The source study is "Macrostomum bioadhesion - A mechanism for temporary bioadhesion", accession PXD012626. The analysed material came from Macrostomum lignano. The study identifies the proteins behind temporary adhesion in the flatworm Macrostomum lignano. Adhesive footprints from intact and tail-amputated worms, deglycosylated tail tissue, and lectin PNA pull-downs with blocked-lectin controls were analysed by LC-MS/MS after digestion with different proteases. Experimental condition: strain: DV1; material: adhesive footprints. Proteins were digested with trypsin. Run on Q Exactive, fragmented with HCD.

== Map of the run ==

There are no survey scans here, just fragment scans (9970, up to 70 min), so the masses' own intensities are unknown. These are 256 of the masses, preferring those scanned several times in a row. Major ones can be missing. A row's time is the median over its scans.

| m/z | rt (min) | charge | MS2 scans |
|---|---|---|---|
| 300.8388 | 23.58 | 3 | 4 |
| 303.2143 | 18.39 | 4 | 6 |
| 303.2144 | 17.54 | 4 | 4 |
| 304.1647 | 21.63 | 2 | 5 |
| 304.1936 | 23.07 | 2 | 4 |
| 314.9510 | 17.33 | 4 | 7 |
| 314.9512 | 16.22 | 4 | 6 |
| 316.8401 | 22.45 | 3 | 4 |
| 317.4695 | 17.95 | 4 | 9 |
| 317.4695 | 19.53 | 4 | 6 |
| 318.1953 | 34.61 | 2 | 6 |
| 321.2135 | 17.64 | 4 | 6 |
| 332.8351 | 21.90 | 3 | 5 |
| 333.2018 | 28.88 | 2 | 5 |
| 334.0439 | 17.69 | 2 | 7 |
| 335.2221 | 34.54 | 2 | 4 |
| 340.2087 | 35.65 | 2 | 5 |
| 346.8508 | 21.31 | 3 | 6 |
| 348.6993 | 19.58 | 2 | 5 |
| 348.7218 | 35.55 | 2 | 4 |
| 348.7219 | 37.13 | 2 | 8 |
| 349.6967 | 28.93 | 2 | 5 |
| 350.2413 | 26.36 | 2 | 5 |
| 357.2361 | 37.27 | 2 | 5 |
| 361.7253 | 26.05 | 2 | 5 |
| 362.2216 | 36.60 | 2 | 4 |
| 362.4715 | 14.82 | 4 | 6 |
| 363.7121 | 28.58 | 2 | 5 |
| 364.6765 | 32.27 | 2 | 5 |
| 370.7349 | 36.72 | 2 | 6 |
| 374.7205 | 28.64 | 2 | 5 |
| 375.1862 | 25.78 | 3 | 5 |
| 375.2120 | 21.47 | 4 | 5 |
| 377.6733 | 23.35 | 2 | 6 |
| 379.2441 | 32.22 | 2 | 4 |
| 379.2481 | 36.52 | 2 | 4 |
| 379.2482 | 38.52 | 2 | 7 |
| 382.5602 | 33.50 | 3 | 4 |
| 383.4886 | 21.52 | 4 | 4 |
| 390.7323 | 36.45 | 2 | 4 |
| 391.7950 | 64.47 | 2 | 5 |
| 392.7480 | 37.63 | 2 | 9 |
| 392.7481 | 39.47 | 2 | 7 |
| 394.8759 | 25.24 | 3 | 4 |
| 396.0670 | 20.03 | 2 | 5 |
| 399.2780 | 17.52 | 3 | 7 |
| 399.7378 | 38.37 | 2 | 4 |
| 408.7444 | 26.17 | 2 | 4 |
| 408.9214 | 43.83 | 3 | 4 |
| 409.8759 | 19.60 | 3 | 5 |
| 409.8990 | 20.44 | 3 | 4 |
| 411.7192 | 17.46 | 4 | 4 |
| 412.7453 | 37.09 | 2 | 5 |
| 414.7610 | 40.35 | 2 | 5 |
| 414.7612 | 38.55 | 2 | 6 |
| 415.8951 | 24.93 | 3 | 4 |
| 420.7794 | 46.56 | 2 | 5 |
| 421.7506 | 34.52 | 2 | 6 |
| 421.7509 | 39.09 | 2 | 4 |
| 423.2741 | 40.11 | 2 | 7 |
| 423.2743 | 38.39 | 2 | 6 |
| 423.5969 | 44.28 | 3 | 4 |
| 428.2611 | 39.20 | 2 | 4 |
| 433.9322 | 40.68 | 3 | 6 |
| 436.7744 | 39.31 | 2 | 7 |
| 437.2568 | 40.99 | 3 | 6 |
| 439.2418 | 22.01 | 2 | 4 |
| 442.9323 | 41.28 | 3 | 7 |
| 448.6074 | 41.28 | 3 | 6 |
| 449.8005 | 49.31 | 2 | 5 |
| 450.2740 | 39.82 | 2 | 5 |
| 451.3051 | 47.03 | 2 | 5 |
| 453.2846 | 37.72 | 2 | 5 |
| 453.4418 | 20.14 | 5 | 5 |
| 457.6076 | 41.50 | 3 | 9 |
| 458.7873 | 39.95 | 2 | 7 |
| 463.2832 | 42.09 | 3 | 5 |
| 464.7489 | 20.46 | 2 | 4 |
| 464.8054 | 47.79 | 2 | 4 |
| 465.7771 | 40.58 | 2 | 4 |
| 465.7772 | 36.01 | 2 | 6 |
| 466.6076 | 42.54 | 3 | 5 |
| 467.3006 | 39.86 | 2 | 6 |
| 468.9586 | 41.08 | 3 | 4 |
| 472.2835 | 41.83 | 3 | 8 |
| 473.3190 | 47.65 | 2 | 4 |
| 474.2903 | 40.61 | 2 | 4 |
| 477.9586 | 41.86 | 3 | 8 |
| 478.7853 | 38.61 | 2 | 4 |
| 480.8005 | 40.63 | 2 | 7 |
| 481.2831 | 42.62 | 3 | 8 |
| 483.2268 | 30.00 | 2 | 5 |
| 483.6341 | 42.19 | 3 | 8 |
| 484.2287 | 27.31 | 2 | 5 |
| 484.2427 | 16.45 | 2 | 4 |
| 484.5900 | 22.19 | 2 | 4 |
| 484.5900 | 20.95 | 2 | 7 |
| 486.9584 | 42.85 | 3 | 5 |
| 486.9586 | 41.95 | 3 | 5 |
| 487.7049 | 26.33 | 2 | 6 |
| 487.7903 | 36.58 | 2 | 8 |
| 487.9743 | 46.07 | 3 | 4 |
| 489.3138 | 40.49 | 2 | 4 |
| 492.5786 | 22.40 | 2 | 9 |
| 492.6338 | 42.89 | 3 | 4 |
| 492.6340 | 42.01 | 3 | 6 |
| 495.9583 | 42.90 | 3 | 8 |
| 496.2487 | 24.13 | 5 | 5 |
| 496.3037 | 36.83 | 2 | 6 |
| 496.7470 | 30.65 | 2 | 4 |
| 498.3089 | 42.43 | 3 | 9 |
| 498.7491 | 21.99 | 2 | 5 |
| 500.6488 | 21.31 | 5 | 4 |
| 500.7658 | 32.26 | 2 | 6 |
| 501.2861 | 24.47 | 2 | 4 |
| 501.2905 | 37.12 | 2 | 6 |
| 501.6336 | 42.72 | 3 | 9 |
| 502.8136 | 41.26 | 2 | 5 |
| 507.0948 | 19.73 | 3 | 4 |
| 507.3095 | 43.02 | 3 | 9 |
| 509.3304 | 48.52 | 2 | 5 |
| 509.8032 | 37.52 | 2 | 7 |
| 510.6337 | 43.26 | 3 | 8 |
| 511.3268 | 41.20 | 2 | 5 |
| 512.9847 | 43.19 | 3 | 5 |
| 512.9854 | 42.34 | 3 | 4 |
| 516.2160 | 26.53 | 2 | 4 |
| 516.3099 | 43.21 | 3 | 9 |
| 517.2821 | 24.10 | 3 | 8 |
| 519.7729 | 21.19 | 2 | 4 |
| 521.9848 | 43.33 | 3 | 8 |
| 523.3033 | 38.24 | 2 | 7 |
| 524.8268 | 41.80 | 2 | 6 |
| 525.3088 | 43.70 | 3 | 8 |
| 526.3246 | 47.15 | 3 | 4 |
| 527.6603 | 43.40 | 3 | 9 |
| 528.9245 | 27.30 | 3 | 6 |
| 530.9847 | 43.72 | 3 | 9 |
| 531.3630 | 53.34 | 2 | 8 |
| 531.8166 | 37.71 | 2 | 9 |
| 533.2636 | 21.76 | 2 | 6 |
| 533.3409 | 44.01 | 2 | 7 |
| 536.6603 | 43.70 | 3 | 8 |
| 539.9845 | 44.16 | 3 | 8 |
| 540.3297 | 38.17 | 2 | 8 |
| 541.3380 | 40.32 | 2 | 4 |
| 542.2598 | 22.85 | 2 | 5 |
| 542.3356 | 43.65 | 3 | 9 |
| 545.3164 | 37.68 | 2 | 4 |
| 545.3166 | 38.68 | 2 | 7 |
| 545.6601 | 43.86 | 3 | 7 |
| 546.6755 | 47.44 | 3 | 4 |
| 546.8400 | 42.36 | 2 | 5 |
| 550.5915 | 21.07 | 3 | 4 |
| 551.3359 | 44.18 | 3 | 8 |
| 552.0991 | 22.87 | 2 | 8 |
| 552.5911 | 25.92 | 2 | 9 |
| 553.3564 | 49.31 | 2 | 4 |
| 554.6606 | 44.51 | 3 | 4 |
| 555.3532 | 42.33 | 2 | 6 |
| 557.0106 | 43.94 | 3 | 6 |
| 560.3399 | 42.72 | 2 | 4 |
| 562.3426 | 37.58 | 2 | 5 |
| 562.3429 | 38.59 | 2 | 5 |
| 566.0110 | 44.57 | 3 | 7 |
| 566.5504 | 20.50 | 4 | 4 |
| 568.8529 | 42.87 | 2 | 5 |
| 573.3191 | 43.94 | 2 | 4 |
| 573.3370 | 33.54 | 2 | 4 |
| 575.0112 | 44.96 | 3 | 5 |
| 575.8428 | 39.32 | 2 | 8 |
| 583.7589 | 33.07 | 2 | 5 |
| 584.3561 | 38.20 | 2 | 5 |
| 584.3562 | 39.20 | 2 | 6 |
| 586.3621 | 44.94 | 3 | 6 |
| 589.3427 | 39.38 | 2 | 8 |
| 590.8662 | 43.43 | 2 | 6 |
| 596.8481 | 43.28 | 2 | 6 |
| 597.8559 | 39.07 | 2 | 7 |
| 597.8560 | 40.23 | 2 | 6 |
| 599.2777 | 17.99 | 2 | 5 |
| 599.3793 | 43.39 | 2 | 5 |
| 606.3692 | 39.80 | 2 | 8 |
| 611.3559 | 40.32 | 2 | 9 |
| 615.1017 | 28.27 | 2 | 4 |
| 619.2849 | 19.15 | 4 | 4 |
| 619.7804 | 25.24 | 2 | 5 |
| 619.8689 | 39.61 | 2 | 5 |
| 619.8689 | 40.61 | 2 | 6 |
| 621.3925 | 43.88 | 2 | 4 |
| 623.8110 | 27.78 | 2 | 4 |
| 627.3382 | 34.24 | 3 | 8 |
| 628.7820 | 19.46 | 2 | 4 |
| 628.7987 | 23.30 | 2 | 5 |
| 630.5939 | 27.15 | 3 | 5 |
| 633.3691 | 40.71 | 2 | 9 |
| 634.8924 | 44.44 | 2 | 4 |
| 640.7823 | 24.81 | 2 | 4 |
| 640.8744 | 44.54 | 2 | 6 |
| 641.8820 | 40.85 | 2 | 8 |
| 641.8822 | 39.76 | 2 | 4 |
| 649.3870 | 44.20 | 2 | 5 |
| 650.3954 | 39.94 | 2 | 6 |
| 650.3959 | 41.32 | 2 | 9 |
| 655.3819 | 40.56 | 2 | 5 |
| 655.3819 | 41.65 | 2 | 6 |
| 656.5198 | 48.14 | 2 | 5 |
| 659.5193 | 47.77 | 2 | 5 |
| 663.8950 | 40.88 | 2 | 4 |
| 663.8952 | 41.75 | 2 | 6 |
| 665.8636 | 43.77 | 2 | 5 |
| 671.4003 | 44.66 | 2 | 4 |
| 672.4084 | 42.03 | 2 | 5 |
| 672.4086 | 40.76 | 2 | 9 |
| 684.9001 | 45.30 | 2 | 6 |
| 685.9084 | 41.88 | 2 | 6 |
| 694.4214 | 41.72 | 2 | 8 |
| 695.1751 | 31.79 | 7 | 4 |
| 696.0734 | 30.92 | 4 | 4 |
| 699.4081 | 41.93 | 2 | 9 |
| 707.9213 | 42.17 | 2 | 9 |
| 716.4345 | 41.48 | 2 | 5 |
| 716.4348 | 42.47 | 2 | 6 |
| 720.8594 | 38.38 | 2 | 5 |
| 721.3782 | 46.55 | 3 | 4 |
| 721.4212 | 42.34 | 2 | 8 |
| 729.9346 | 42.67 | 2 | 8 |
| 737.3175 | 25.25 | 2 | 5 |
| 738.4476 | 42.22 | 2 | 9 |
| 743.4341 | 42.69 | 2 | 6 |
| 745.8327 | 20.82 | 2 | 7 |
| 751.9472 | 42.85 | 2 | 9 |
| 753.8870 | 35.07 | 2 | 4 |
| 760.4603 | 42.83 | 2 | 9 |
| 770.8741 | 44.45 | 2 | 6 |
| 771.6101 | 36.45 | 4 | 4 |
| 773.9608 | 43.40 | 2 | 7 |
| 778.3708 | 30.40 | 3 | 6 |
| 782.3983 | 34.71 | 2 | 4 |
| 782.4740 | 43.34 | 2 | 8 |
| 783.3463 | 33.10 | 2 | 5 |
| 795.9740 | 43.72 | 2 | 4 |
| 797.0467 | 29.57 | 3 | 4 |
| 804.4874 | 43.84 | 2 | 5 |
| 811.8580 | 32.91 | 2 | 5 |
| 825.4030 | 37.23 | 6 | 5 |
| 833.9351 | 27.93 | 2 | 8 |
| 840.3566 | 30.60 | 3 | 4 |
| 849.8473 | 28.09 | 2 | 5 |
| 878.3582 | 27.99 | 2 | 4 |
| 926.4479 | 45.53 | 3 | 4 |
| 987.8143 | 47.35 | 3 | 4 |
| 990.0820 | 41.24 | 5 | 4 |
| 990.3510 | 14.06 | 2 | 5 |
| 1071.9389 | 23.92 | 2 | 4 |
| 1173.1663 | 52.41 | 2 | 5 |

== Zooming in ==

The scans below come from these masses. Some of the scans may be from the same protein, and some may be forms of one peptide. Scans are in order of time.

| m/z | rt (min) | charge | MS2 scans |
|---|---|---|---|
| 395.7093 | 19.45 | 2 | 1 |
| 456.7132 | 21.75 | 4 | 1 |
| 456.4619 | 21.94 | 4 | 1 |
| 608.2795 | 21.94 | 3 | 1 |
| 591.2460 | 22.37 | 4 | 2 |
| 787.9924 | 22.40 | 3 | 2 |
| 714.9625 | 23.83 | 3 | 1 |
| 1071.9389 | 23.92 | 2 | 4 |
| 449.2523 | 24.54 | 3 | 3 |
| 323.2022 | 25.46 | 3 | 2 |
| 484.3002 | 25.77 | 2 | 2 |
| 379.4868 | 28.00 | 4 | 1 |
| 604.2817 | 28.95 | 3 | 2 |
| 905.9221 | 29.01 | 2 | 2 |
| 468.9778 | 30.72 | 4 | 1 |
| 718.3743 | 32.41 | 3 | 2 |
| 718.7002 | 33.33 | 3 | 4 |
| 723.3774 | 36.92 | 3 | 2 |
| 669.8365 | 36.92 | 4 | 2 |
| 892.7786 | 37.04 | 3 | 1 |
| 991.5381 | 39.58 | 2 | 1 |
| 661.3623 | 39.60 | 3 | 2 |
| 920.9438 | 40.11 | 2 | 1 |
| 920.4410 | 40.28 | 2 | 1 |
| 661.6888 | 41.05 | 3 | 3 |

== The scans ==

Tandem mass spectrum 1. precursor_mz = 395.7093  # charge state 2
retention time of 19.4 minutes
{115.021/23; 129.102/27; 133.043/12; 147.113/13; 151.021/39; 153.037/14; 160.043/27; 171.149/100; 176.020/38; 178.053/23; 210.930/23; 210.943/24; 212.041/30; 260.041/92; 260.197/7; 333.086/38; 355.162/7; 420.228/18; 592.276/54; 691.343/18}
Peak labels: 171.149 [a2]; 592.276 [y5]; 333.086 [int GDC(cam)]; 129.102 [y1-H2O]; 420.228 [y3]; 691.343 [y6]; 147.113 [y1]; 133.043 [imm(C(cam))]; 260.197 [y2]
Peptide call: VVGDC(cam)IK
Chance of being right: 99%
From: VWFA domain-containing protein (A0A1I8G8D6)

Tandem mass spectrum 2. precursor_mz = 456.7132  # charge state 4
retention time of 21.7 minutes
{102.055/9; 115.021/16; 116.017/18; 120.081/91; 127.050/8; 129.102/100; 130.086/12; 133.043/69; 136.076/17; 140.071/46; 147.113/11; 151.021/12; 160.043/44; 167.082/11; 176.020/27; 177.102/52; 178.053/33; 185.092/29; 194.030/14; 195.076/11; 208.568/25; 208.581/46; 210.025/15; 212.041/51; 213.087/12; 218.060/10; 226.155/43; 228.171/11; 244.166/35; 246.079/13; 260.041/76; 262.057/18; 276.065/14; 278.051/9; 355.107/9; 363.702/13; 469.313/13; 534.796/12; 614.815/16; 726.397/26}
Peak labels: 129.102 [y1-H2O]; 120.081 [imm(F)]; 133.043 [imm(C(cam))]; 226.155 [y2-H2O]; 244.166 [y2]; 726.397 [y6]; 614.815 [y10²⁺]; 469.313 [y4]; 363.702 [y6²⁺]; 130.086 [y1-NH3]; 213.087 [b2-H2O]; 534.796 [y9²⁺]; 147.113 [y1]; 102.055 [a1]
Peptide call: ETC(cam)GFC(cam)DVKPC(cam)PKPK picked at isotope +1
Chance of being right: 90%
From: VWFA domain-containing protein (A0A1I8G8D6)

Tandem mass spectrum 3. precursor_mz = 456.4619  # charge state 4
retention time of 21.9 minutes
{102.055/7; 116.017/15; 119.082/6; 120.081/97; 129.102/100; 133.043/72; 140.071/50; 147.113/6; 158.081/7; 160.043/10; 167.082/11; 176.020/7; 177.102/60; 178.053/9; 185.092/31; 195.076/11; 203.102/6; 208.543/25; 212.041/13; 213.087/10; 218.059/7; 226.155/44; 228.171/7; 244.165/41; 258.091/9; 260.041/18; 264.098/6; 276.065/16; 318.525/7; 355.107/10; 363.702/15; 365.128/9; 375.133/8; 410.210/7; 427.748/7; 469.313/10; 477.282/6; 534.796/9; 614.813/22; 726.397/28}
Peak labels: 129.102 [y1-H2O]; 120.081 [imm(F)]; 133.043 [imm(C(cam))]; 226.155 [y2-H2O]; 244.165 [y2]; 726.397 [y6]; 614.813 [y10²⁺]; 363.702 [y6²⁺]; 213.087 [b2-H2O]; 469.313 [y4]; 534.796 [y9²⁺]; 365.128 [int C(cam)GF]; 375.133 [int C(cam)DV]; 410.210 [y10³⁺]; 427.748 [y7²⁺]; 102.055 [a1]; 318.525 [y8³⁺]; 203.102 [a2]; 477.282 [y8²⁺]; 147.113 [y1]
Peptide call: ETC(cam)GFC(cam)DVKPC(cam)PKPK
Chance of being right: 99%
From: VWFA domain-containing protein (A0A1I8G8D6)

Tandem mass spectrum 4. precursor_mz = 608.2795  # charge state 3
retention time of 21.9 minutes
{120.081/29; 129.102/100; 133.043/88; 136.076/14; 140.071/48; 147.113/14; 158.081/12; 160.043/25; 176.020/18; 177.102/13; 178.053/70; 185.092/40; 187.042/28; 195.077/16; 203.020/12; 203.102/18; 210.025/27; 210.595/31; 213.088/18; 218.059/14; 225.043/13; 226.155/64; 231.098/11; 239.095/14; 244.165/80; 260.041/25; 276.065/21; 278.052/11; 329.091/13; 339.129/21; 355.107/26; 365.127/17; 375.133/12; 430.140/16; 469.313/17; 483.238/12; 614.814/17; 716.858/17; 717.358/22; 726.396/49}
Same neutral mass as scan 3, in a different charge state and at about the same time. Shared peaks include scan 3's y1, y2, y4, y6 and y10²⁺.
Peak labels: 129.102 [y1-H2O]; 133.043 [imm(C(cam))]; 244.165 [y2]; 226.155 [y2-H2O]; 726.396 [y6]; 120.081 [imm(F)]; 717.358 [y12²⁺+i]; 213.088 [b2-H2O]; 203.102 [a2]; 716.858 [y12²⁺]; 614.814 [y10²⁺]; 469.313 [y4]; 365.127 [int C(cam)GF]; 430.140 [b4-H2O]; 147.113 [y1]; 483.238 [int KPC(cam)P]; 375.133 [int C(cam)DV]; 231.098 [b2]
Peptide call: ETC(cam)GFC(cam)DVKPC(cam)PKPK
Chance of being right: 99%
From: VWFA domain-containing protein (A0A1I8G8D6)

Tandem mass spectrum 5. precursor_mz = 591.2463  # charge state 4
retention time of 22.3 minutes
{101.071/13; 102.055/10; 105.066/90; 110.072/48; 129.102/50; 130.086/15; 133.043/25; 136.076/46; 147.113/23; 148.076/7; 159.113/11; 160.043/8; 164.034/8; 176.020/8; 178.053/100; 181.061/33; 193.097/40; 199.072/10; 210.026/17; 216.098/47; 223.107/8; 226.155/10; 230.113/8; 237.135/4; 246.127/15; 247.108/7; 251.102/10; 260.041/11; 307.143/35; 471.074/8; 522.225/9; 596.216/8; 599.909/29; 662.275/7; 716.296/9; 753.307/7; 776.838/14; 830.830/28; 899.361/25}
Peak labels: 129.102 [y1-H2O]; 110.072 [imm(H)]; 216.098 [b2]; 136.076 [imm(Y)]; 307.143 [y2]; 599.909 [y13³⁺]; 830.830 [y12²⁺]; 133.043 [imm(C(cam))]; 899.361 [y13²⁺]; 147.113 [y1]; 130.086 [y1-NH3]; 101.071 [imm(Q)]; 199.072 [b2-NH3]; 102.055 [imm(E)]; 716.296 [y16³⁺]; 596.216 [y4]
Peptide call: SQYSVHYNRVC(cam)QDEC(cam)EC(cam)K
Chance of being right: 90%
From: VWFA domain-containing protein (A0A1I8G8D6)

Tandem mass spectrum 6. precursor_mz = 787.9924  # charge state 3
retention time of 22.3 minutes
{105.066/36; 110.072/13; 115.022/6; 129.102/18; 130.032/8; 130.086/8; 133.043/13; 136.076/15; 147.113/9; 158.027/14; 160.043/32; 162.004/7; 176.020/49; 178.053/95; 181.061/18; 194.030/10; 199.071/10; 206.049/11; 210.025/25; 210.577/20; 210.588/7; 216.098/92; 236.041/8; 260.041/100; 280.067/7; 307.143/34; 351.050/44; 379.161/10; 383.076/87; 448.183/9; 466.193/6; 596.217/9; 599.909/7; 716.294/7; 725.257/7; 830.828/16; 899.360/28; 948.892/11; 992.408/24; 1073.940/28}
Same neutral mass as scan 5, at another charge and at about the same time. Shared peaks include scan 5's b2, y1, y2, y4, y12²⁺, y13²⁺ and y16³⁺.
Peak labels: 216.098 [b2]; 307.143 [y2]; 899.360 [y13²⁺]; 1073.940 [y16²⁺]; 992.408 [y15²⁺]; 129.102 [y1-H2O]; 830.828 [y12²⁺]; 136.076 [imm(Y)]; 133.043 [imm(C(cam))]; 110.072 [imm(H)]; 948.892 [y14²⁺]; 379.161 [b3]; 199.071 [b2-NH3]; 448.183 [b4-H2O]; 147.113 [y1]; 596.217 [y4]; 130.086 [y1-NH3]; 716.294 [y16³⁺]; 725.257 [y5]; 466.193 [b4]
Peptide call: SQYSVHYNRVC(cam)QDEC(cam)EC(cam)K
Chance of being right: 99%
From: VWFA domain-containing protein (A0A1I8G8D6)

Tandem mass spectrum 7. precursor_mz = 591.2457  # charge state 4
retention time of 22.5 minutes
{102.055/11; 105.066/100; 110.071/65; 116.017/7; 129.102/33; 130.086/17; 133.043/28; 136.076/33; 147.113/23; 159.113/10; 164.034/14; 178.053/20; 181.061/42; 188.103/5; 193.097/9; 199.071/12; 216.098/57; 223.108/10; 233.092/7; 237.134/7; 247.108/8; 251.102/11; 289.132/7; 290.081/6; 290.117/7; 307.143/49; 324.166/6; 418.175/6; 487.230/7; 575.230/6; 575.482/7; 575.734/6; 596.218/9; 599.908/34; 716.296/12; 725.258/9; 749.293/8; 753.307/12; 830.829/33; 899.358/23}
Same neutral mass as scan 6, at another charge and at about the same time. The peaks in common include that scan's b2, y1, y2, y4, y5, y12²⁺, y13²⁺ and y16³⁺.
Peak labels: 110.071 [imm(H)]; 216.098 [b2]; 307.143 [y2]; 599.908 [y13³⁺]; 136.076 [imm(Y)]; 830.829 [y12²⁺]; 129.102 [y1-H2O]; 133.043 [imm(C(cam))]; 147.113 [y1]; 899.358 [y13²⁺]; 130.086 [y1-NH3]; 716.296 [y16³⁺]; 199.071 [b2-NH3]; 102.055 [imm(E)]; 251.102 [int YS]; 223.108 [int YS-CO]; 596.218 [y4]; 725.258 [y5]; 749.293 [y11²⁺]; 237.134 [int VH]; 487.230 [int YSVH]; 233.092 [int YS-H2O]; 289.132 [y2-H2O]; 290.117 [y2-NH3]; 290.081 [int EC(cam)]; 418.175 [y3-H2O]; 324.166 [int SVH]; 188.103 [a2]
Peptide call: SQYSVHYNRVC(cam)QDEC(cam)EC(cam)K
Chance of being right: 90%
From: VWFA domain-containing protein (A0A1I8G8D6)

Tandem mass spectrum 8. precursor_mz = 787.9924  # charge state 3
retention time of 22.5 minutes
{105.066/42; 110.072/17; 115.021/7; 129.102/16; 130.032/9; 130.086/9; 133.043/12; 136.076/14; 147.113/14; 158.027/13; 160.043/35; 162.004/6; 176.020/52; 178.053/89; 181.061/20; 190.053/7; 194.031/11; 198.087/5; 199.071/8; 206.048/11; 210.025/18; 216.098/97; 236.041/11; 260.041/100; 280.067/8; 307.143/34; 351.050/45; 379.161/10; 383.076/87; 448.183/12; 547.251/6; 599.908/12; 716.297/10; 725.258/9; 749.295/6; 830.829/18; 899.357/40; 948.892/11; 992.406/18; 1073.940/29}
The same precursor as scan 6 and at about the same time. The peaks in common include scan 6's y2, y5, y12²⁺, y13²⁺, y14²⁺, y15²⁺, y16²⁺ and y16³⁺.
Peak labels: 216.098 [b2]; 899.357 [y13²⁺]; 307.143 [y2]; 1073.940 [y16²⁺]; 830.829 [y12²⁺]; 992.406 [y15²⁺]; 110.072 [imm(H)]; 129.102 [y1-H2O]; 147.113 [y1]; 136.076 [imm(Y)]; 133.043 [imm(C(cam))]; 448.183 [b4-H2O]; 948.892 [y14²⁺]; 379.161 [b3]; 716.297 [y16³⁺]; 725.258 [y5]; 130.086 [y1-NH3]; 199.071 [b2-NH3]; 547.251 [b5-H2O]; 749.295 [y11²⁺]; 198.087 [b2-H2O]
Peptide call: SQYSVHYNRVC(cam)QDEC(cam)EC(cam)K
Chance of being right: 99%
From: VWFA domain-containing protein (A0A1I8G8D6)

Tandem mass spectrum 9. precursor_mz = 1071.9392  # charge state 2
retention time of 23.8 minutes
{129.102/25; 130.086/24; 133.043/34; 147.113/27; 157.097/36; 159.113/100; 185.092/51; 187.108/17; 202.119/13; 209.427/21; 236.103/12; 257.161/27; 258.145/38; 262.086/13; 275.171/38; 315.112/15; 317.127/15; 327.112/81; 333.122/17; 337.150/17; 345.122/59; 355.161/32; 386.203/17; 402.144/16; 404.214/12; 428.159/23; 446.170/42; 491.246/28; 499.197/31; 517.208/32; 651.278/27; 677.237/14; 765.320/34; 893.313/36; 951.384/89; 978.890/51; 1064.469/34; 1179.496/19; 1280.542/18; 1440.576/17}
Peak labels: 159.113 [a2]; 951.384 [y8]; 327.112 [int PSC(cam)-H2O]; 345.122 [int PSC(cam)]; 185.092 [int PS]; 978.890 [y17²⁺]; 446.170 [int PSC(cam)T]; 258.145 [y2-NH3]; 275.171 [y2]; 157.097 [int PS-CO]; 1064.469 [y9]; 133.043 [imm(C(cam))]; 765.320 [y6]; 517.208 [int PSC(cam)TA]; 491.246 [y4]; 257.161 [y2-H2O]; 147.113 [y1]; 651.278 [y5]; 129.102 [y1-H2O]; 130.086 [y1-NH3]; 1179.496 [y10]; 1280.542 [y11]; 1440.576 [y12]; 187.108 [b2]; 333.122 [int C(cam)TA]; 386.203 [y3-H2O]; 315.112 [int C(cam)TA-H2O]; 677.237 [int PSC(cam)TAC(cam)]; 262.086 [int C(cam)T]; 404.214 [y3]
Peptide call: SVPSC(cam)TAC(cam)TDIGENC(cam)SEQK
Chance of being right: 99%
From: VWFA domain-containing protein (A0A1I8G8D6)

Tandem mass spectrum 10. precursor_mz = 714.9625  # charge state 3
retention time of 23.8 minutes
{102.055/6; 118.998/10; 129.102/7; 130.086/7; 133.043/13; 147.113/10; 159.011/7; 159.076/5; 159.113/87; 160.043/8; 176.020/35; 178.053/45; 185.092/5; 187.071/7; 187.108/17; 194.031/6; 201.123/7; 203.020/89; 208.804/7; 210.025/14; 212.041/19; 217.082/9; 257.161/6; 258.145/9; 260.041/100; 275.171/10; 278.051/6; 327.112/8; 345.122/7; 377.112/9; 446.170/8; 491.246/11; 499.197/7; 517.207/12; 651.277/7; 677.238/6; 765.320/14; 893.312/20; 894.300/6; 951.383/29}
The same neutral mass as scan 9, in a different charge state and at about the same time. The peaks in common include scan 9's b2, y1, y2, y4, y5, y6 and y8.
Peak labels: 159.113 [a2]; 951.383 [y8]; 187.108 [b2]; 765.320 [y6]; 133.043 [imm(C(cam))]; 517.207 [int PSC(cam)TA]; 491.246 [y4]; 147.113 [y1]; 275.171 [y2]; 377.112 [int C(cam)TD]; 258.145 [y2-NH3]; 327.112 [int PSC(cam)-H2O]; 446.170 [int PSC(cam)T]; 651.277 [y5]; 130.086 [y1-NH3]; 129.102 [y1-H2O]; 345.122 [int PSC(cam)]; 102.055 [imm(E)]; 677.238 [int PSC(cam)TAC(cam)]; 257.161 [y2-H2O]
Peptide call: SVPSC(cam)TAC(cam)TDIGENC(cam)SEQK
Chance of being right: 90%
From: VWFA domain-containing protein (A0A1I8G8D6)

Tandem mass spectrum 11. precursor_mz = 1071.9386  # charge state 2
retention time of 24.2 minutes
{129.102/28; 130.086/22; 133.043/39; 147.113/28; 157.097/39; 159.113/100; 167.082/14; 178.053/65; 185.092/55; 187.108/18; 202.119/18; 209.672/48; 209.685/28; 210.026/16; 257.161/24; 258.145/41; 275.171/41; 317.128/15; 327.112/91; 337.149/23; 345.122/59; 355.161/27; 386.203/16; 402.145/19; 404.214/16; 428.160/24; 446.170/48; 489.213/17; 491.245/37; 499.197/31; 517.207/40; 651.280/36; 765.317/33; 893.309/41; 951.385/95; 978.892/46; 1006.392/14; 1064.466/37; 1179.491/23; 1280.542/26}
Same precursor as scan 9 and at about the same time. Recurring here: that scan's y4, y5, y6, y8, y9, y10, y11 and y17²⁺.
Peak labels: 159.113 [a2]; 951.385 [y8]; 327.112 [int PSC(cam)-H2O]; 345.122 [int PSC(cam)]; 185.092 [int PS]; 446.170 [int PSC(cam)T]; 978.892 [y17²⁺]; 258.145 [y2-NH3]; 275.171 [y2]; 517.207 [int PSC(cam)TA]; 133.043 [imm(C(cam))]; 157.097 [int PS-CO]; 491.245 [y4]; 1064.466 [y9]; 651.280 [y5]; 765.317 [y6]; 129.102 [y1-H2O]; 147.113 [y1]; 1280.542 [y11]; 257.161 [y2-H2O]; 1179.491 [y10]; 130.086 [y1-NH3]; 187.108 [b2]; 386.203 [y3-H2O]; 404.214 [y3]; 167.082 [int PS-H2O]
Peptide call: SVPSC(cam)TAC(cam)TDIGENC(cam)SEQK
Chance of being right: 99%
From: VWFA domain-containing protein (A0A1I8G8D6)

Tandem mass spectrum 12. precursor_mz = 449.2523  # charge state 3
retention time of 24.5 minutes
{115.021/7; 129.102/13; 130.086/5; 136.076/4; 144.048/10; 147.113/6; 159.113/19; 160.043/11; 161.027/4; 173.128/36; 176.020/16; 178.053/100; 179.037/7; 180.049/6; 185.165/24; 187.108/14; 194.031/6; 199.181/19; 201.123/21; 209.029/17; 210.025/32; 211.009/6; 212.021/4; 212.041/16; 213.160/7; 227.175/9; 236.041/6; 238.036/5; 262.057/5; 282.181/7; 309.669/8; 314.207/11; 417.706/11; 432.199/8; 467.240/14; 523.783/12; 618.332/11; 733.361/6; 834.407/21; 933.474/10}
Peak labels: 834.407 [y8]; 159.113 [a2]; 467.240 [y9²⁺]; 187.108 [b2]; 129.102 [y1-H2O]; 523.783 [y10²⁺]; 618.332 [y6]; 417.706 [y8²⁺]; 314.207 [int SIL]; 933.474 [y9]; 309.669 [y6²⁺]; 282.181 [b3-H2O]; 147.113 [y1]; 733.361 [y7]; 130.086 [y1-NH3]
Peptide call: VSILVTDGRNSGK
Chance of being right: 99%
From: VWFA domain-containing protein (A0A1I8G8D6)

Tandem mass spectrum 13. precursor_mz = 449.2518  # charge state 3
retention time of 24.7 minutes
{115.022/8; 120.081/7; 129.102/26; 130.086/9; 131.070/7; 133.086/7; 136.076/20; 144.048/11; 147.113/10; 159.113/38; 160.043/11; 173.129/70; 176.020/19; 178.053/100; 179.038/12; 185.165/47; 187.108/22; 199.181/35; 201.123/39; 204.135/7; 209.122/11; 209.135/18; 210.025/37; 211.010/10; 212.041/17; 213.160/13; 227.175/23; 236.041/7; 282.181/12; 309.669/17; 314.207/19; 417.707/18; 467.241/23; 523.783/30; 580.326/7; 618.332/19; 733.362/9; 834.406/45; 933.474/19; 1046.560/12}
Same precursor as scan 12 and at about the same time. The peaks in common include scan 12's y6, y6²⁺, y7, y8, y8²⁺, y9, y9²⁺ and y10²⁺.
Peak labels: 834.406 [y8]; 159.113 [a2]; 523.783 [y10²⁺]; 129.102 [y1-H2O]; 467.241 [y9²⁺]; 187.108 [b2]; 314.207 [int SIL]; 933.474 [y9]; 618.332 [y6]; 417.707 [y8²⁺]; 309.669 [y6²⁺]; 282.181 [b3-H2O]; 1046.560 [y10]; 147.113 [y1]; 130.086 [y1-NH3]; 733.362 [y7]; 580.326 [y11²⁺]; 204.135 [y2]
Peptide call: VSILVTDGRNSGK
Chance of being right: 99%
From: VWFA domain-containing protein (A0A1I8G8D6)

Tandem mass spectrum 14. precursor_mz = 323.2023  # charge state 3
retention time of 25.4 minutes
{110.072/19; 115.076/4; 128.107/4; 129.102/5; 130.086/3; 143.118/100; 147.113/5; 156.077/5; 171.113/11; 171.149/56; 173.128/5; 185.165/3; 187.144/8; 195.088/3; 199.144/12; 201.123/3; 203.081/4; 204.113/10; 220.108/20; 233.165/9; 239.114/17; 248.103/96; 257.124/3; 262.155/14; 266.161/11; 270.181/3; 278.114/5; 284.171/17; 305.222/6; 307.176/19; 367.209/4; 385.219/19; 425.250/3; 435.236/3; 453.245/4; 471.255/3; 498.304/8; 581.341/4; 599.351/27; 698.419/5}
Peak labels: 143.118 [a2]; 171.149 [int VV-CO]; 599.351 [y5]; 385.219 [y3]; 110.072 [imm(H)]; 284.171 [y2]; 239.114 [int TH]; 199.144 [int VV]; 266.161 [y2-H2O]; 171.113 [b2]; 498.304 [y4]; 173.128 [int VT-CO]; 129.102 [y1-H2O]; 698.419 [y6]; 147.113 [y1]; 367.209 [y3-H2O]; 453.245 [int TITH]; 581.341 [y5-H2O]; 201.123 [int VT]; 130.086 [y1-NH3]; 270.181 [b3]
Peptide call: GLVVTITHK
Chance of being right: 99%
From: VWFA domain-containing protein (A0A1I8G8D6)

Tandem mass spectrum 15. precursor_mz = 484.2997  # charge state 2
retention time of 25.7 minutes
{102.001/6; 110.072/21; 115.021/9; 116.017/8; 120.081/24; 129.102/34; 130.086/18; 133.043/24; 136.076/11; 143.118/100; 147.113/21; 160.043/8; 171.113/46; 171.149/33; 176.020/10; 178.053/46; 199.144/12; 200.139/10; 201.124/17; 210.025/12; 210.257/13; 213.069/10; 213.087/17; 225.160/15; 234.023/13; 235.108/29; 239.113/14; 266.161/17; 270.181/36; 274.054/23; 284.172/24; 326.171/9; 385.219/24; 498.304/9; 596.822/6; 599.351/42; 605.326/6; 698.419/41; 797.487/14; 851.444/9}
Same neutral mass as scan 14, at another charge and at about the same time. Shared peaks include that scan's b2, b3, y1, y2, y3, y4, y5 and y6.
Peak labels: 143.118 [a2]; 171.113 [b2]; 599.351 [y5]; 698.419 [y6]; 270.181 [b3]; 129.102 [y1-H2O]; 171.149 [int VV-CO]; 284.172 [y2]; 385.219 [y3]; 147.113 [y1]; 110.072 [imm(H)]; 130.086 [y1-NH3]; 266.161 [y2-H2O]; 201.124 [int VT]; 239.113 [int TH]; 797.487 [y7]; 199.144 [int VV]; 498.304 [y4]
Peptide call: GLVVTITHK
Chance of being right: 99%
From: VWFA domain-containing protein (A0A1I8G8D6)

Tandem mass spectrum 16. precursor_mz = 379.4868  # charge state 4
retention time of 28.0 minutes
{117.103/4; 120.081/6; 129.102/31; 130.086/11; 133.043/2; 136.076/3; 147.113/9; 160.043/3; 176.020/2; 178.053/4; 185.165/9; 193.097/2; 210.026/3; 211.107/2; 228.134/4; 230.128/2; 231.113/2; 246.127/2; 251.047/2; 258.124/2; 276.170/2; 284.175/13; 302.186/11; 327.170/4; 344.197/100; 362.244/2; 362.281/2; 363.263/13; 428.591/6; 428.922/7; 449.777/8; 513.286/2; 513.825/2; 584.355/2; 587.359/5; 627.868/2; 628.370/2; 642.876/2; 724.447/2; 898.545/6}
Peak labels: 129.102 [y1-H2O]; 130.086 [y1-NH3]; 185.165 [a2]; 147.113 [y1]; 449.777 [y8²⁺]; 898.545 [y8]; 120.081 [imm(F)]; 587.359 [y10²⁺]; 628.370 [b11²⁺+i]; 627.868 [b11²⁺]; 642.876 [y11-NH3²⁺]; 584.355 [b10²⁺]; 513.825 [y9²⁺]
Peptide call: IVQFKPQRGISIK picked at isotope +1
Chance of being right: 99%
From: VWFA domain-containing protein (A0A1I8G8D6)

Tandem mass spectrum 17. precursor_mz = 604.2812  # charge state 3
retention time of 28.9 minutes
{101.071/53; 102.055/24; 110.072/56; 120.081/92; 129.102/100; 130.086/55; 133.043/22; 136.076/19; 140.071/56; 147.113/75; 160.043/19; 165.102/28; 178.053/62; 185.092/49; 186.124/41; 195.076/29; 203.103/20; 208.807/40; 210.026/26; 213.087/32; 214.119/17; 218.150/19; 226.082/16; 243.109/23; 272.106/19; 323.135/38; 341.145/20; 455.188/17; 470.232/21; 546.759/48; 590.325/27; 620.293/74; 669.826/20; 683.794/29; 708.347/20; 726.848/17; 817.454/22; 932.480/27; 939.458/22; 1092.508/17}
Peak labels: 129.102 [y1-H2O]; 120.081 [imm(F)]; 147.113 [y1]; 620.293 [y10²⁺]; 130.086 [y1-NH3]; 101.071 [imm(Q)]; 546.759 [y9²⁺]; 186.124 [int NV-CO]; 213.087 [b2-H2O]; 590.325 [y5]; 932.480 [y8]; 102.055 [a1]; 243.109 [int QN]; 133.043 [imm(C(cam))]; 817.454 [y7]; 669.826 [y11²⁺]; 203.103 [a2]; 341.145 [b3-H2O]; 455.188 [b4-H2O]; 726.848 [y12²⁺]; 1092.508 [y9]; 214.119 [int NV]
Peptide call: ETQNVFC(cam)DNLSRAEK
Chance of being right: 99%
From: VWFA domain-containing protein (A0A1I8G8D6)

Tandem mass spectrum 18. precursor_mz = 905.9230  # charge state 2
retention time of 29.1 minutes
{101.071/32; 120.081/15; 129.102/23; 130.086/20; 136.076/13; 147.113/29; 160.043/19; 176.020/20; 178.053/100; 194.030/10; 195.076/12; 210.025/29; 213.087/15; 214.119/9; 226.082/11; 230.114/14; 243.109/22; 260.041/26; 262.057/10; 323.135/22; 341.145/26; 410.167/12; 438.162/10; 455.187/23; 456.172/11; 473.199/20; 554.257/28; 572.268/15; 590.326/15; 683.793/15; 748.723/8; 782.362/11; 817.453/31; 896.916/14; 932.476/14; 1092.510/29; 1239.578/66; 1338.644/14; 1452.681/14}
The same neutral mass as scan 17, at another charge and at about the same time. The peaks in common include scan 17's y1, y5, y7, y8 and y9.
Peak labels: 1239.578 [y10]; 101.071 [imm(Q)]; 817.453 [y7]; 147.113 [y1]; 1092.510 [y9]; 554.257 [b5-H2O]; 341.145 [b3-H2O]; 455.187 [b4-H2O]; 129.102 [y1-H2O]; 243.109 [int QN]; 130.086 [y1-NH3]; 473.199 [b4]; 572.268 [b5]; 590.326 [y5]; 120.081 [imm(F)]; 213.087 [b2-H2O]; 1338.644 [y11]; 230.114 [int TQ]; 1452.681 [y12]; 896.916 [prec-H2O²⁺]; 932.476 [y8]; 782.362 [y13-NH3²⁺]; 456.172 [b4-NH3]; 214.119 [int NV]
Peptide call: ETQNVFC(cam)DNLSRAEK
Chance of being right: 99%
From: VWFA domain-containing protein (A0A1I8G8D6)

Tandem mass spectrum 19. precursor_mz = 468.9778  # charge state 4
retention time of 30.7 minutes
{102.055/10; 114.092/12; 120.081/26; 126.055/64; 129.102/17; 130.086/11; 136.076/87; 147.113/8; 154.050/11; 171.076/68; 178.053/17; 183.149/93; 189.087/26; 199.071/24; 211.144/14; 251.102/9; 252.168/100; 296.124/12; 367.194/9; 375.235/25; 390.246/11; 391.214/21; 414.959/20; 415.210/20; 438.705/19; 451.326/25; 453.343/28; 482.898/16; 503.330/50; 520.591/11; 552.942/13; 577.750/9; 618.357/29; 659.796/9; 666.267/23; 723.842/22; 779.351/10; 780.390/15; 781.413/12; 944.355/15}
Peak labels: 252.168 [y4²⁺]; 183.149 [int PI-CO]; 136.076 [imm(Y)]; 503.330 [y4]; 618.357 [y5]; 120.081 [imm(F)]; 189.087 [a2]; 199.071 [b2-H2O]; 723.842 [y11²⁺]; 391.214 [y6²⁺]; 414.959 [y13⁴⁺]; 415.210 [y13⁴⁺+i]; 129.102 [y1-H2O]; 482.898 [y11³⁺]; 780.390 [y12²⁺]; 211.144 [int PI]; 552.942 [y13³⁺]; 781.413 [y6]; 296.124 [b3-H2O]; 130.086 [y1-NH3]; 390.246 [y3]; 520.591 [y12³⁺]; 102.055 [a1]; 147.113 [y1]
Peptide call: ESPIC(cam)RSFDYDLRSK
Chance of being right: 99%
From: VWFA domain-containing protein (A0A1I8G8D6)

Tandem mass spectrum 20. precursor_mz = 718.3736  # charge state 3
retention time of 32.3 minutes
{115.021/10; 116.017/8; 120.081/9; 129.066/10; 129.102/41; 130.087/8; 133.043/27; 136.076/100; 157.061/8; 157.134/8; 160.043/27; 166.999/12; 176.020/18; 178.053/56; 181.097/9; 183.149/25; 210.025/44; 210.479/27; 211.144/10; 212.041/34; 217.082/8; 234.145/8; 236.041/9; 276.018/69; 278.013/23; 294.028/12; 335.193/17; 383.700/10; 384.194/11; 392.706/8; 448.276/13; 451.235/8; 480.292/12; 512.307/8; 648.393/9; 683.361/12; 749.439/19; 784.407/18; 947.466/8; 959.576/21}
Peak labels: 136.076 [imm(Y)]; 129.102 [y1-H2O]; 133.043 [imm(C(cam))]; 959.576 [y9]; 749.439 [y7]; 784.407 [b7]; 335.193 [y3]; 448.276 [y4]; 480.292 [y9²⁺]; 683.361 [b6]; 384.194 [b7-NH3²⁺]; 383.700 [b7-H2O²⁺]; 648.393 [y6]; 234.145 [y2]; 130.087 [y1-NH3]; 947.466 [b8]; 392.706 [b7²⁺]; 512.307 [int PITTV]
Peptide call: QLRNGNTYC(cam)SPITTVITSK
Chance of being right: 99%
From: VWFA domain-containing protein (A0A1I8G8D6)

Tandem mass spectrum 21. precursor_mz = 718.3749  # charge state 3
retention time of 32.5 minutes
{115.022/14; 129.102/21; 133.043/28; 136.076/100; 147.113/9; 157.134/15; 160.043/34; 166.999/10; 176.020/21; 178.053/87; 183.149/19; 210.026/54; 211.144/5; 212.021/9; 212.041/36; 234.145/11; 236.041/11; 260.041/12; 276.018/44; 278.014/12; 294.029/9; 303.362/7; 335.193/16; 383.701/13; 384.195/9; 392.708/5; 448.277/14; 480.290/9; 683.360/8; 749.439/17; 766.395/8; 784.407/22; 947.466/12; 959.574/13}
The same precursor as scan 20 and at about the same time. The peaks in common include that scan's b7²⁺, b8, y2, y3, y4, y7, y9 and y9²⁺.
Peak labels: 136.076 [imm(Y)]; 133.043 [imm(C(cam))]; 784.407 [b7]; 129.102 [y1-H2O]; 749.439 [y7]; 335.193 [y3]; 448.277 [y4]; 383.701 [b7-H2O²⁺]; 959.574 [y9]; 947.466 [b8]; 234.145 [y2]; 480.290 [y9²⁺]; 384.195 [b7-NH3²⁺]; 147.113 [y1]; 766.395 [b7-H2O]; 683.360 [b6]; 392.708 [b7²⁺]
Peptide call: QLRNGNTYC(cam)SPITTVITSK
Chance of being right: 99%
From: VWFA domain-containing protein (A0A1I8G8D6)

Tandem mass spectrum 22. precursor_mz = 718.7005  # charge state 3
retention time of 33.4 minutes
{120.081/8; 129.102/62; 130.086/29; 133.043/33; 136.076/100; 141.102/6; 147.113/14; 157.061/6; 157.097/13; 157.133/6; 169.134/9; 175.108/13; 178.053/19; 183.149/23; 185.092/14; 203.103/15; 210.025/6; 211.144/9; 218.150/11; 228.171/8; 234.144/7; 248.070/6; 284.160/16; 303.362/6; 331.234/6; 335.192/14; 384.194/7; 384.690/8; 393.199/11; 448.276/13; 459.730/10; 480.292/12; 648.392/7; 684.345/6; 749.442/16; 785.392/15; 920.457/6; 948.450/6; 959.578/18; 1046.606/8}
Relative to scan 21, this peptide measures about 0.98 Da heavier. Shared peaks include that scan's y1, y2, y3, y4, y7, y9 and y9²⁺. Shifted by that mass, divided by the ion's charge: that scan's b6 to 684.345, b7 to 785.392, b7²⁺ to 393.199, b8 to 948.450.
Peak labels: 136.076 [imm(Y)]; 129.102 [y1-H2O]; 133.043 [imm(C(cam))]; 130.086 [y1-NH3]; 183.149 [int PI-CO]; 959.578 [y9]; 749.442 [y7]; 203.103 [int TT]; 785.392 [b7]; 147.113 [y1]; 335.192 [y3]; 185.092 [int SP]; 175.108 [int TT-CO]; 448.276 [y4]; 157.097 [int SP-CO]; 480.292 [y9²⁺]; 393.199 [b7²⁺]; 211.144 [int PI]; 384.690 [b7-NH3²⁺]; 1046.606 [y10]; 384.194 [b7-H2O²⁺]; 234.144 [y2]; 648.392 [y6]; 684.345 [b6]; 920.457 [a8]; 248.070 [int C(cam)S]; 948.450 [b8]
Peptide call: QLRN(deam)GNTYC(cam)SPITTVITSK
Chance of being right: 65%
Alternative assignments: Q(deam)LRNGNTYC(cam)SPITTVITSK, 20%; QLRNGN(deam)TYC(cam)SPITTVITSK, 15%
From: VWFA domain-containing protein (A0A1I8G8D6)

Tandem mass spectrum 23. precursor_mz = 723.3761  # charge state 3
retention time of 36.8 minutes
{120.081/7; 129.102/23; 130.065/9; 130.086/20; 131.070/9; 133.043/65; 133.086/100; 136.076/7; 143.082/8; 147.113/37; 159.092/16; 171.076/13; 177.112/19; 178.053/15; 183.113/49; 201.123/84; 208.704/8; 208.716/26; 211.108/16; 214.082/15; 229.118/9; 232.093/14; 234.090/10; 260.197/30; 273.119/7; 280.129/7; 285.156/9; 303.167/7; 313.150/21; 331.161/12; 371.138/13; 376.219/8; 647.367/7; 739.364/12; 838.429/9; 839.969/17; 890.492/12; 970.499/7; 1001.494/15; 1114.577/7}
Peak labels: 201.123 [a2]; 133.043 [imm(C(cam))]; 147.113 [y1]; 260.197 [y2]; 129.102 [y1-H2O]; 130.086 [y1-NH3]; 839.969 [y14²⁺]; 159.092 [imm(W)]; 211.108 [b2-H2O]; 371.138 [b3-H2O]; 890.492 [y15²⁺]; 229.118 [b2]; 970.499 [y16²⁺]; 136.076 [imm(Y)]; 647.367 [y10²⁺]; 273.119 [int TGN]
Peptide call: EVC(cam)TGNTLITYRQSWVIK
Chance of being right: 90%
From: VWFA domain-containing protein (A0A1I8G8D6)

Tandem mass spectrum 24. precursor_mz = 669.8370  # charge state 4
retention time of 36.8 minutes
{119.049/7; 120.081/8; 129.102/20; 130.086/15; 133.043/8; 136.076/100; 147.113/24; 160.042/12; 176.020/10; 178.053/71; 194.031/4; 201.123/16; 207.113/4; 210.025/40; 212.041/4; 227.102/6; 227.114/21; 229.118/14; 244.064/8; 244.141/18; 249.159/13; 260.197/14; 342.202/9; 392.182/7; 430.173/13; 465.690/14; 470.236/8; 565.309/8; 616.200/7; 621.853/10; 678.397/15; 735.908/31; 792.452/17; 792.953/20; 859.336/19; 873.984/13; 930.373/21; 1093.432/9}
Peak labels: 136.076 [imm(Y)]; 735.908 [y12²⁺]; 147.113 [y1]; 930.373 [b8]; 227.114 [b2-NH3]; 129.102 [y1-H2O]; 792.953 [y13²⁺+i]; 859.336 [b7]; 244.141 [b2]; 792.452 [y13²⁺]; 201.123 [int LS]; 130.086 [y1-NH3]; 678.397 [y11²⁺]; 260.197 [y2]; 229.118 [int ID]; 465.690 [b8²⁺]; 873.984 [y14²⁺]; 430.173 [b7²⁺]; 621.853 [y10²⁺]; 1093.432 [b9]; 342.202 [int IDL]; 470.236 [b4]; 565.309 [y9²⁺]; 133.043 [imm(C(cam))]; 616.200 [int PEC(cam)ND]; 392.182 [int YID]; 227.102 [int PE]
Peptide call: SRPEC(cam)NDAYIDLLSPRQC(cam)LQIK
Chance of being right: 99%
From: VWFA domain-containing protein (A0A1I8G8D6)

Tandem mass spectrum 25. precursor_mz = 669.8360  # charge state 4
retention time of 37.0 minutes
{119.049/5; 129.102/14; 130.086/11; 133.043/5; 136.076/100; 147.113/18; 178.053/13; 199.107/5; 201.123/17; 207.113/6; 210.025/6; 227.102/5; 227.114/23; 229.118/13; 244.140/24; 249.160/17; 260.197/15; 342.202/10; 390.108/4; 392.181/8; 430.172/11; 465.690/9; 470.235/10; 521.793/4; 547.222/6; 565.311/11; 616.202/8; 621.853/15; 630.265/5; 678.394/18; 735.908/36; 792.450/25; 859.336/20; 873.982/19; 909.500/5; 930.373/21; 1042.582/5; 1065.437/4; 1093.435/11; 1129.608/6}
The same precursor as scan 24 and at about the same time. Recurring here: scan 24's y1, y2, y9²⁺, y10²⁺, y11²⁺, y12²⁺, y13²⁺ and y14²⁺.
Peak labels: 136.076 [imm(Y)]; 735.908 [y12²⁺]; 792.450 [y13²⁺]; 244.140 [b2]; 227.114 [b2-NH3]; 930.373 [b8]; 859.336 [b7]; 873.982 [y14²⁺]; 147.113 [y1]; 678.394 [y11²⁺]; 201.123 [int LS]; 260.197 [y2]; 621.853 [y10²⁺]; 129.102 [y1-H2O]; 229.118 [int ID]; 130.086 [y1-NH3]; 430.172 [b7²⁺]; 1093.435 [b9]; 565.311 [y9²⁺]; 470.235 [b4]; 342.202 [int IDL]; 465.690 [b8²⁺]; 616.202 [int PEC(cam)ND]; 392.181 [int YID]; 1129.608 [y9]; 547.222 [b9²⁺]; 227.102 [int PE]; 199.107 [int PE-CO]; 909.500 [y15²⁺]; 1042.582 [y8]; 630.265 [b5]; 133.043 [imm(C(cam))]; 1065.437 [a9]; 521.793 [y8²⁺]; 390.108 [int C(cam)ND]
Peptide call: SRPEC(cam)NDAYIDLLSPRQC(cam)LQIK
Chance of being right: 99%
From: VWFA domain-containing protein (A0A1I8G8D6)

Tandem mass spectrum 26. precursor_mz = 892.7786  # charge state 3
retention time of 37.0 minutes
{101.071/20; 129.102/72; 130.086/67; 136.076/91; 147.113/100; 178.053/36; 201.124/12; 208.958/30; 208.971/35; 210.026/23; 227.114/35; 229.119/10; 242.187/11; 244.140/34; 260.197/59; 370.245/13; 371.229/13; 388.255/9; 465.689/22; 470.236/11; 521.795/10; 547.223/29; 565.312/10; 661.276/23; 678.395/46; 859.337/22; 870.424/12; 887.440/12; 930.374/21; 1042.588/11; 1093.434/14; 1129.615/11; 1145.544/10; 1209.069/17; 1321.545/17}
The same neutral mass as scan 25, at another charge and at about the same time. Recurring here: scan 25's b9²⁺, y1, y2, y8, y8²⁺, y9, y9²⁺ and y11²⁺.
Peak labels: 147.113 [y1]; 136.076 [imm(Y)]; 129.102 [y1-H2O]; 130.086 [y1-NH3]; 260.197 [y2]; 678.395 [y11²⁺]; 227.114 [b2-NH3]; 244.140 [b2]; 547.223 [b9²⁺]; 661.276 [b11²⁺]; 859.337 [b7]; 465.689 [b8²⁺]; 930.374 [b8]; 101.071 [imm(Q)]; 1321.545 [b11]; 1209.069 [b20²⁺]; 1093.434 [b9]; 371.229 [y3-NH3]; 370.245 [y3-H2O]; 201.124 [int LS]; 1042.588 [y8]; 470.236 [b4]; 1129.615 [y9]; 242.187 [y2-H2O]; 565.312 [y9²⁺]; 229.119 [int ID]; 521.795 [y8²⁺]; 388.255 [y3]
Peptide call: SRPEC(cam)NDAYIDLLSPRQC(cam)LQIK
Chance of being right: 99%
From: VWFA domain-containing protein (A0A1I8G8D6)

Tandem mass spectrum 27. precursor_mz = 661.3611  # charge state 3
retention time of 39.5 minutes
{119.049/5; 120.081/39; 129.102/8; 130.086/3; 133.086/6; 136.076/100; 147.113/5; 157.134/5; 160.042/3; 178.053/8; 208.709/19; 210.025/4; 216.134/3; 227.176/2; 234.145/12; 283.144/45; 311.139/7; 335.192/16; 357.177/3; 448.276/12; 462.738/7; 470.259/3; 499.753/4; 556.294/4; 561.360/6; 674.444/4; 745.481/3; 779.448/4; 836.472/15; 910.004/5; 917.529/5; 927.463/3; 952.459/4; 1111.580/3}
Peak labels: 136.076 [imm(Y)]; 283.144 [a2]; 120.081 [imm(F)]; 335.192 [y3]; 836.472 [y16²⁺]; 448.276 [y4]; 234.145 [y2]; 129.102 [y1-H2O]; 311.139 [b2]; 561.360 [y5]; 917.529 [y9]; 147.113 [y1]; 910.004 [y17²⁺]; 779.448 [y15²⁺]; 952.459 [b8]; 674.444 [y6]; 357.177 [int LGDA]; 130.086 [y1-NH3]; 745.481 [y7]; 216.134 [y2-H2O]; 227.176 [int LI]
Peptide call: YFNGQRSVLGDALILTSK
Chance of being right: 99%
From: VWFA domain-containing protein (A0A1I8G8D6)

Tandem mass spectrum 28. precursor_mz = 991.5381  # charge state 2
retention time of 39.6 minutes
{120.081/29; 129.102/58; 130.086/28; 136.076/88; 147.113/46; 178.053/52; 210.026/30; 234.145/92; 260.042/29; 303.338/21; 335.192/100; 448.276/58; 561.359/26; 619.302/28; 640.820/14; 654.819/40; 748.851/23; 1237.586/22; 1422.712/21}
The same neutral mass as scan 27, at another charge and at about the same time. Recurring here: that scan's y1, y2, y3, y4 and y5.
Peak labels: 335.192 [y3]; 234.145 [y2]; 136.076 [imm(Y)]; 448.276 [y4]; 129.102 [y1-H2O]; 147.113 [y1]; 654.819 [b12²⁺]; 120.081 [imm(F)]; 619.302 [b11²⁺]; 130.086 [y1-NH3]; 561.359 [y5]; 1237.586 [b11]
Peptide call: YFNGQRSVLGDALILTSK
Chance of being right: 90%
From: VWFA domain-containing protein (A0A1I8G8D6)

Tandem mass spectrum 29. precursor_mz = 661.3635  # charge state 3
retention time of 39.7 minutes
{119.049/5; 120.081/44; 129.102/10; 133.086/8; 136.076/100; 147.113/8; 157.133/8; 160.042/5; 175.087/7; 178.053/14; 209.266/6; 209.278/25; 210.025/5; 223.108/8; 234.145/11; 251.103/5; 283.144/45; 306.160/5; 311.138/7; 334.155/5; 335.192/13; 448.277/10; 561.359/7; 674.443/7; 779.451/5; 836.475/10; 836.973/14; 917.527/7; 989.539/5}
Same neutral mass as scan 28, at another charge and at about the same time. Shared peaks include scan 28's y1, y2, y3, y4 and y5.
Peak labels: 136.076 [imm(Y)]; 283.144 [a2]; 120.081 [imm(F)]; 836.973 [y16²⁺+i]; 335.192 [y3]; 234.145 [y2]; 129.102 [y1-H2O]; 448.277 [y4]; 836.475 [y16²⁺]; 147.113 [y1]; 561.359 [y5]; 311.138 [b2]; 674.443 [y6]; 917.527 [y9]; 779.451 [y15²⁺]
Peptide call: YFNGQRSVLGDALILTSK
Chance of being right: 99%
From: VWFA domain-containing protein (A0A1I8G8D6)

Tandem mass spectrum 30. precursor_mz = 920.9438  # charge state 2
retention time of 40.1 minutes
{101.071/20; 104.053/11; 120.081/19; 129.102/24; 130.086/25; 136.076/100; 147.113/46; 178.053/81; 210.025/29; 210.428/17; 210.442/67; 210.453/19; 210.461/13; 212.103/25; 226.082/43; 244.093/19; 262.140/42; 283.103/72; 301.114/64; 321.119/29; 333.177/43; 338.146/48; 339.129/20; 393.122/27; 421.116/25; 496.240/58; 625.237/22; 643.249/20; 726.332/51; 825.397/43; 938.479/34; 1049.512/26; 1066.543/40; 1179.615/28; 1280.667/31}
Peak labels: 136.076 [imm(Y)]; 283.103 [b3-H2O]; 301.114 [b3]; 496.240 [y4]; 726.332 [y6]; 147.113 [y1]; 226.082 [b2-H2O]; 825.397 [y7]; 333.177 [y3]; 262.140 [y2]; 1066.543 [y9]; 938.479 [y8]; 1280.667 [y11]; 1179.615 [y10]; 1049.512 [y9-NH3]; 130.086 [y1-NH3]; 129.102 [y1-H2O]; 643.249 [b6-H2O]; 101.071 [imm(Q)]; 244.093 [b2]; 104.053 [imm(M)]
Peptide call: ENGMQTIQLVTEYADK picked at isotope +1
Chance of being right: 99%
From: VWFA domain-containing protein (A0A1I8G8D6)

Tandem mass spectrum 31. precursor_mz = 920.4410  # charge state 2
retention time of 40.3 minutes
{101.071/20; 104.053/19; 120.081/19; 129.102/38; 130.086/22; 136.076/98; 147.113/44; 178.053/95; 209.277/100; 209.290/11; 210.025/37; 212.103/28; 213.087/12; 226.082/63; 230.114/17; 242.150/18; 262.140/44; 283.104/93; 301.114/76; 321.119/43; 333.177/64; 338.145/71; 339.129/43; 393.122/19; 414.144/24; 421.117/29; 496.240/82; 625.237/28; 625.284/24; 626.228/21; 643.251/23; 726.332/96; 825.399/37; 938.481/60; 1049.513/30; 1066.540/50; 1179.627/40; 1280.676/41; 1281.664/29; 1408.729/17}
Peak labels: 136.076 [imm(Y)]; 726.332 [y6]; 283.104 [b3-H2O]; 496.240 [y4]; 301.114 [b3]; 333.177 [y3]; 226.082 [b2-H2O]; 938.481 [y8]; 1066.540 [y9]; 262.140 [y2]; 147.113 [y1]; 1280.676 [y11]; 1179.627 [y10]; 129.102 [y1-H2O]; 825.399 [y7]; 1049.513 [y9-NH3]; 212.103 [int QT-H2O]; 625.284 [y5]; 414.144 [b4-H2O]; 643.251 [b6-H2O]; 130.086 [y1-NH3]; 101.071 [imm(Q)]; 104.053 [imm(M)]; 242.150 [int IQ]; 230.114 [int QT]; 1408.729 [y12]
Peptide call: ENGMQTIQLVTEYADK
Chance of being right: 99%
From: VWFA domain-containing protein (A0A1I8G8D6)

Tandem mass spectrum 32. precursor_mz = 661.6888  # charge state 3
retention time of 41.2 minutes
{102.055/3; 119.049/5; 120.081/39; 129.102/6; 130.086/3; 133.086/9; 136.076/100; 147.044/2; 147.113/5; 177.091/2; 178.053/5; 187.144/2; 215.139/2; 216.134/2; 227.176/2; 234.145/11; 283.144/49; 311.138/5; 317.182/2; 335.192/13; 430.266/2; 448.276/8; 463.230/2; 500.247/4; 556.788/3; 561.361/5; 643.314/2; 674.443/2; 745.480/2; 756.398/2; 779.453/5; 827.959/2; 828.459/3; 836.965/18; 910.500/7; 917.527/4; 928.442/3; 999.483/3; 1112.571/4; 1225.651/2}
Against scan 29, this peptide measures about 0.98 Da heavier. Shared peaks include scan 29's y1, y2, y3, y4, y5, y6, y9 and y15²⁺. Shifted by that mass, divided by the ion's charge: scan 29's y16²⁺ to 836.965.
Peak labels: 136.076 [imm(Y)]; 283.144 [a2]; 120.081 [imm(F)]; 836.965 [y16²⁺]; 335.192 [y3]; 234.145 [y2]; 448.276 [y4]; 910.500 [y17²⁺]; 129.102 [y1-H2O]; 147.113 [y1]; 561.361 [y5]; 779.453 [y15²⁺]; 311.138 [b2]; 917.527 [y9]; 828.459 [y16-H2O²⁺+i]; 130.086 [y1-NH3]; 430.266 [y4-H2O]; 216.134 [y2-H2O]; 745.480 [y7]; 187.144 [int LT-CO]; 674.443 [y6]; 317.182 [y3-H2O]; 827.959 [y16-H2O²⁺]; 215.139 [int LT]; 227.176 [int LI]
Peptide call: YFN(deam)GQRSVLGDALILTSK
Chance of being right: 98%
From: VWFA domain-containing protein (A0A1I8G8D6)

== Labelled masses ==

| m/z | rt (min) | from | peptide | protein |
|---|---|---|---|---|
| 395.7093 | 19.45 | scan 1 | VVGDC(cam)IK | VWFA domain-containing protein (A0A1I8G8D6) |
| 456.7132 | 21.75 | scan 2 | ETC(cam)GFC(cam)DVKPC(cam)PKPK picked at isotope +1 | VWFA domain-containing protein (A0A1I8G8D6) |
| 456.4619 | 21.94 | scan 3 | ETC(cam)GFC(cam)DVKPC(cam)PKPK | VWFA domain-containing protein (A0A1I8G8D6) |
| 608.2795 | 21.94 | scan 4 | ETC(cam)GFC(cam)DVKPC(cam)PKPK | VWFA domain-containing protein (A0A1I8G8D6) |
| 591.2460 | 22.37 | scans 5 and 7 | SQYSVHYNRVC(cam)QDEC(cam)EC(cam)K | VWFA domain-containing protein (A0A1I8G8D6) |
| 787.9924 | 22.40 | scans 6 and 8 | SQYSVHYNRVC(cam)QDEC(cam)EC(cam)K | VWFA domain-containing protein (A0A1I8G8D6) |
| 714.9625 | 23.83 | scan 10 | SVPSC(cam)TAC(cam)TDIGENC(cam)SEQK | VWFA domain-containing protein (A0A1I8G8D6) |
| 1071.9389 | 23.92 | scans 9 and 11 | SVPSC(cam)TAC(cam)TDIGENC(cam)SEQK | VWFA domain-containing protein (A0A1I8G8D6) |
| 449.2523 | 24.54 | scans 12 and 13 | VSILVTDGRNSGK | VWFA domain-containing protein (A0A1I8G8D6) |
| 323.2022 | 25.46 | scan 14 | GLVVTITHK | VWFA domain-containing protein (A0A1I8G8D6) |
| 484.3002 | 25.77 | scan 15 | GLVVTITHK | VWFA domain-containing protein (A0A1I8G8D6) |
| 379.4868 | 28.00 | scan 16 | IVQFKPQRGISIK picked at isotope +1 | VWFA domain-containing protein (A0A1I8G8D6) |
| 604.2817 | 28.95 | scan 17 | ETQNVFC(cam)DNLSRAEK | VWFA domain-containing protein (A0A1I8G8D6) |
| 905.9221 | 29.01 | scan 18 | ETQNVFC(cam)DNLSRAEK | VWFA domain-containing protein (A0A1I8G8D6) |
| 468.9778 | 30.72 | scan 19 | ESPIC(cam)RSFDYDLRSK | VWFA domain-containing protein (A0A1I8G8D6) |
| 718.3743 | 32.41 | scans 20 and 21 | QLRNGNTYC(cam)SPITTVITSK | VWFA domain-containing protein (A0A1I8G8D6) |
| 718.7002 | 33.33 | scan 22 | QLRN(deam)GNTYC(cam)SPITTVITSK (site uncertain) | VWFA domain-containing protein (A0A1I8G8D6) |
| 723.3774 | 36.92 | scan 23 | EVC(cam)TGNTLITYRQSWVIK | VWFA domain-containing protein (A0A1I8G8D6) |
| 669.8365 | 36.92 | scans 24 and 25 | SRPEC(cam)NDAYIDLLSPRQC(cam)LQIK | VWFA domain-containing protein (A0A1I8G8D6) |
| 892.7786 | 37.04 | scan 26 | SRPEC(cam)NDAYIDLLSPRQC(cam)LQIK | VWFA domain-containing protein (A0A1I8G8D6) |
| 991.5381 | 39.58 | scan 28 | YFNGQRSVLGDALILTSK | VWFA domain-containing protein (A0A1I8G8D6) |
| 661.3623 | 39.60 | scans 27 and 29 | YFNGQRSVLGDALILTSK | VWFA domain-containing protein (A0A1I8G8D6) |
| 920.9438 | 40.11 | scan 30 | ENGMQTIQLVTEYADK picked at isotope +1 | VWFA domain-containing protein (A0A1I8G8D6) |
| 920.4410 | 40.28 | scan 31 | ENGMQTIQLVTEYADK | VWFA domain-containing protein (A0A1I8G8D6) |
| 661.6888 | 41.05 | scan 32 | YFN(deam)GQRSVLGDALILTSK | VWFA domain-containing protein (A0A1I8G8D6) |

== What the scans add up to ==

- Scans 1, 2, 3, 4, 5, 6, 7, 8, 9, 10, 11, 12, 13, 14, 15, 16, 17, 18, 19, 20, 21, 22, 23, 24, 25, 26, 27, 28, 29, 30, 31 and 32: 14 peptides of VWFA domain-containing protein (A0A1I8G8D6). These scans cover residues 2563-2577, 2812-2848, 2865-2880, 2954-2962, 2976-2994, 3011-3038, 3066-3080, 3106-3123, 3271-3277, 3407-3428, 3562-3574 and 3773-3790 of its 6131 residues.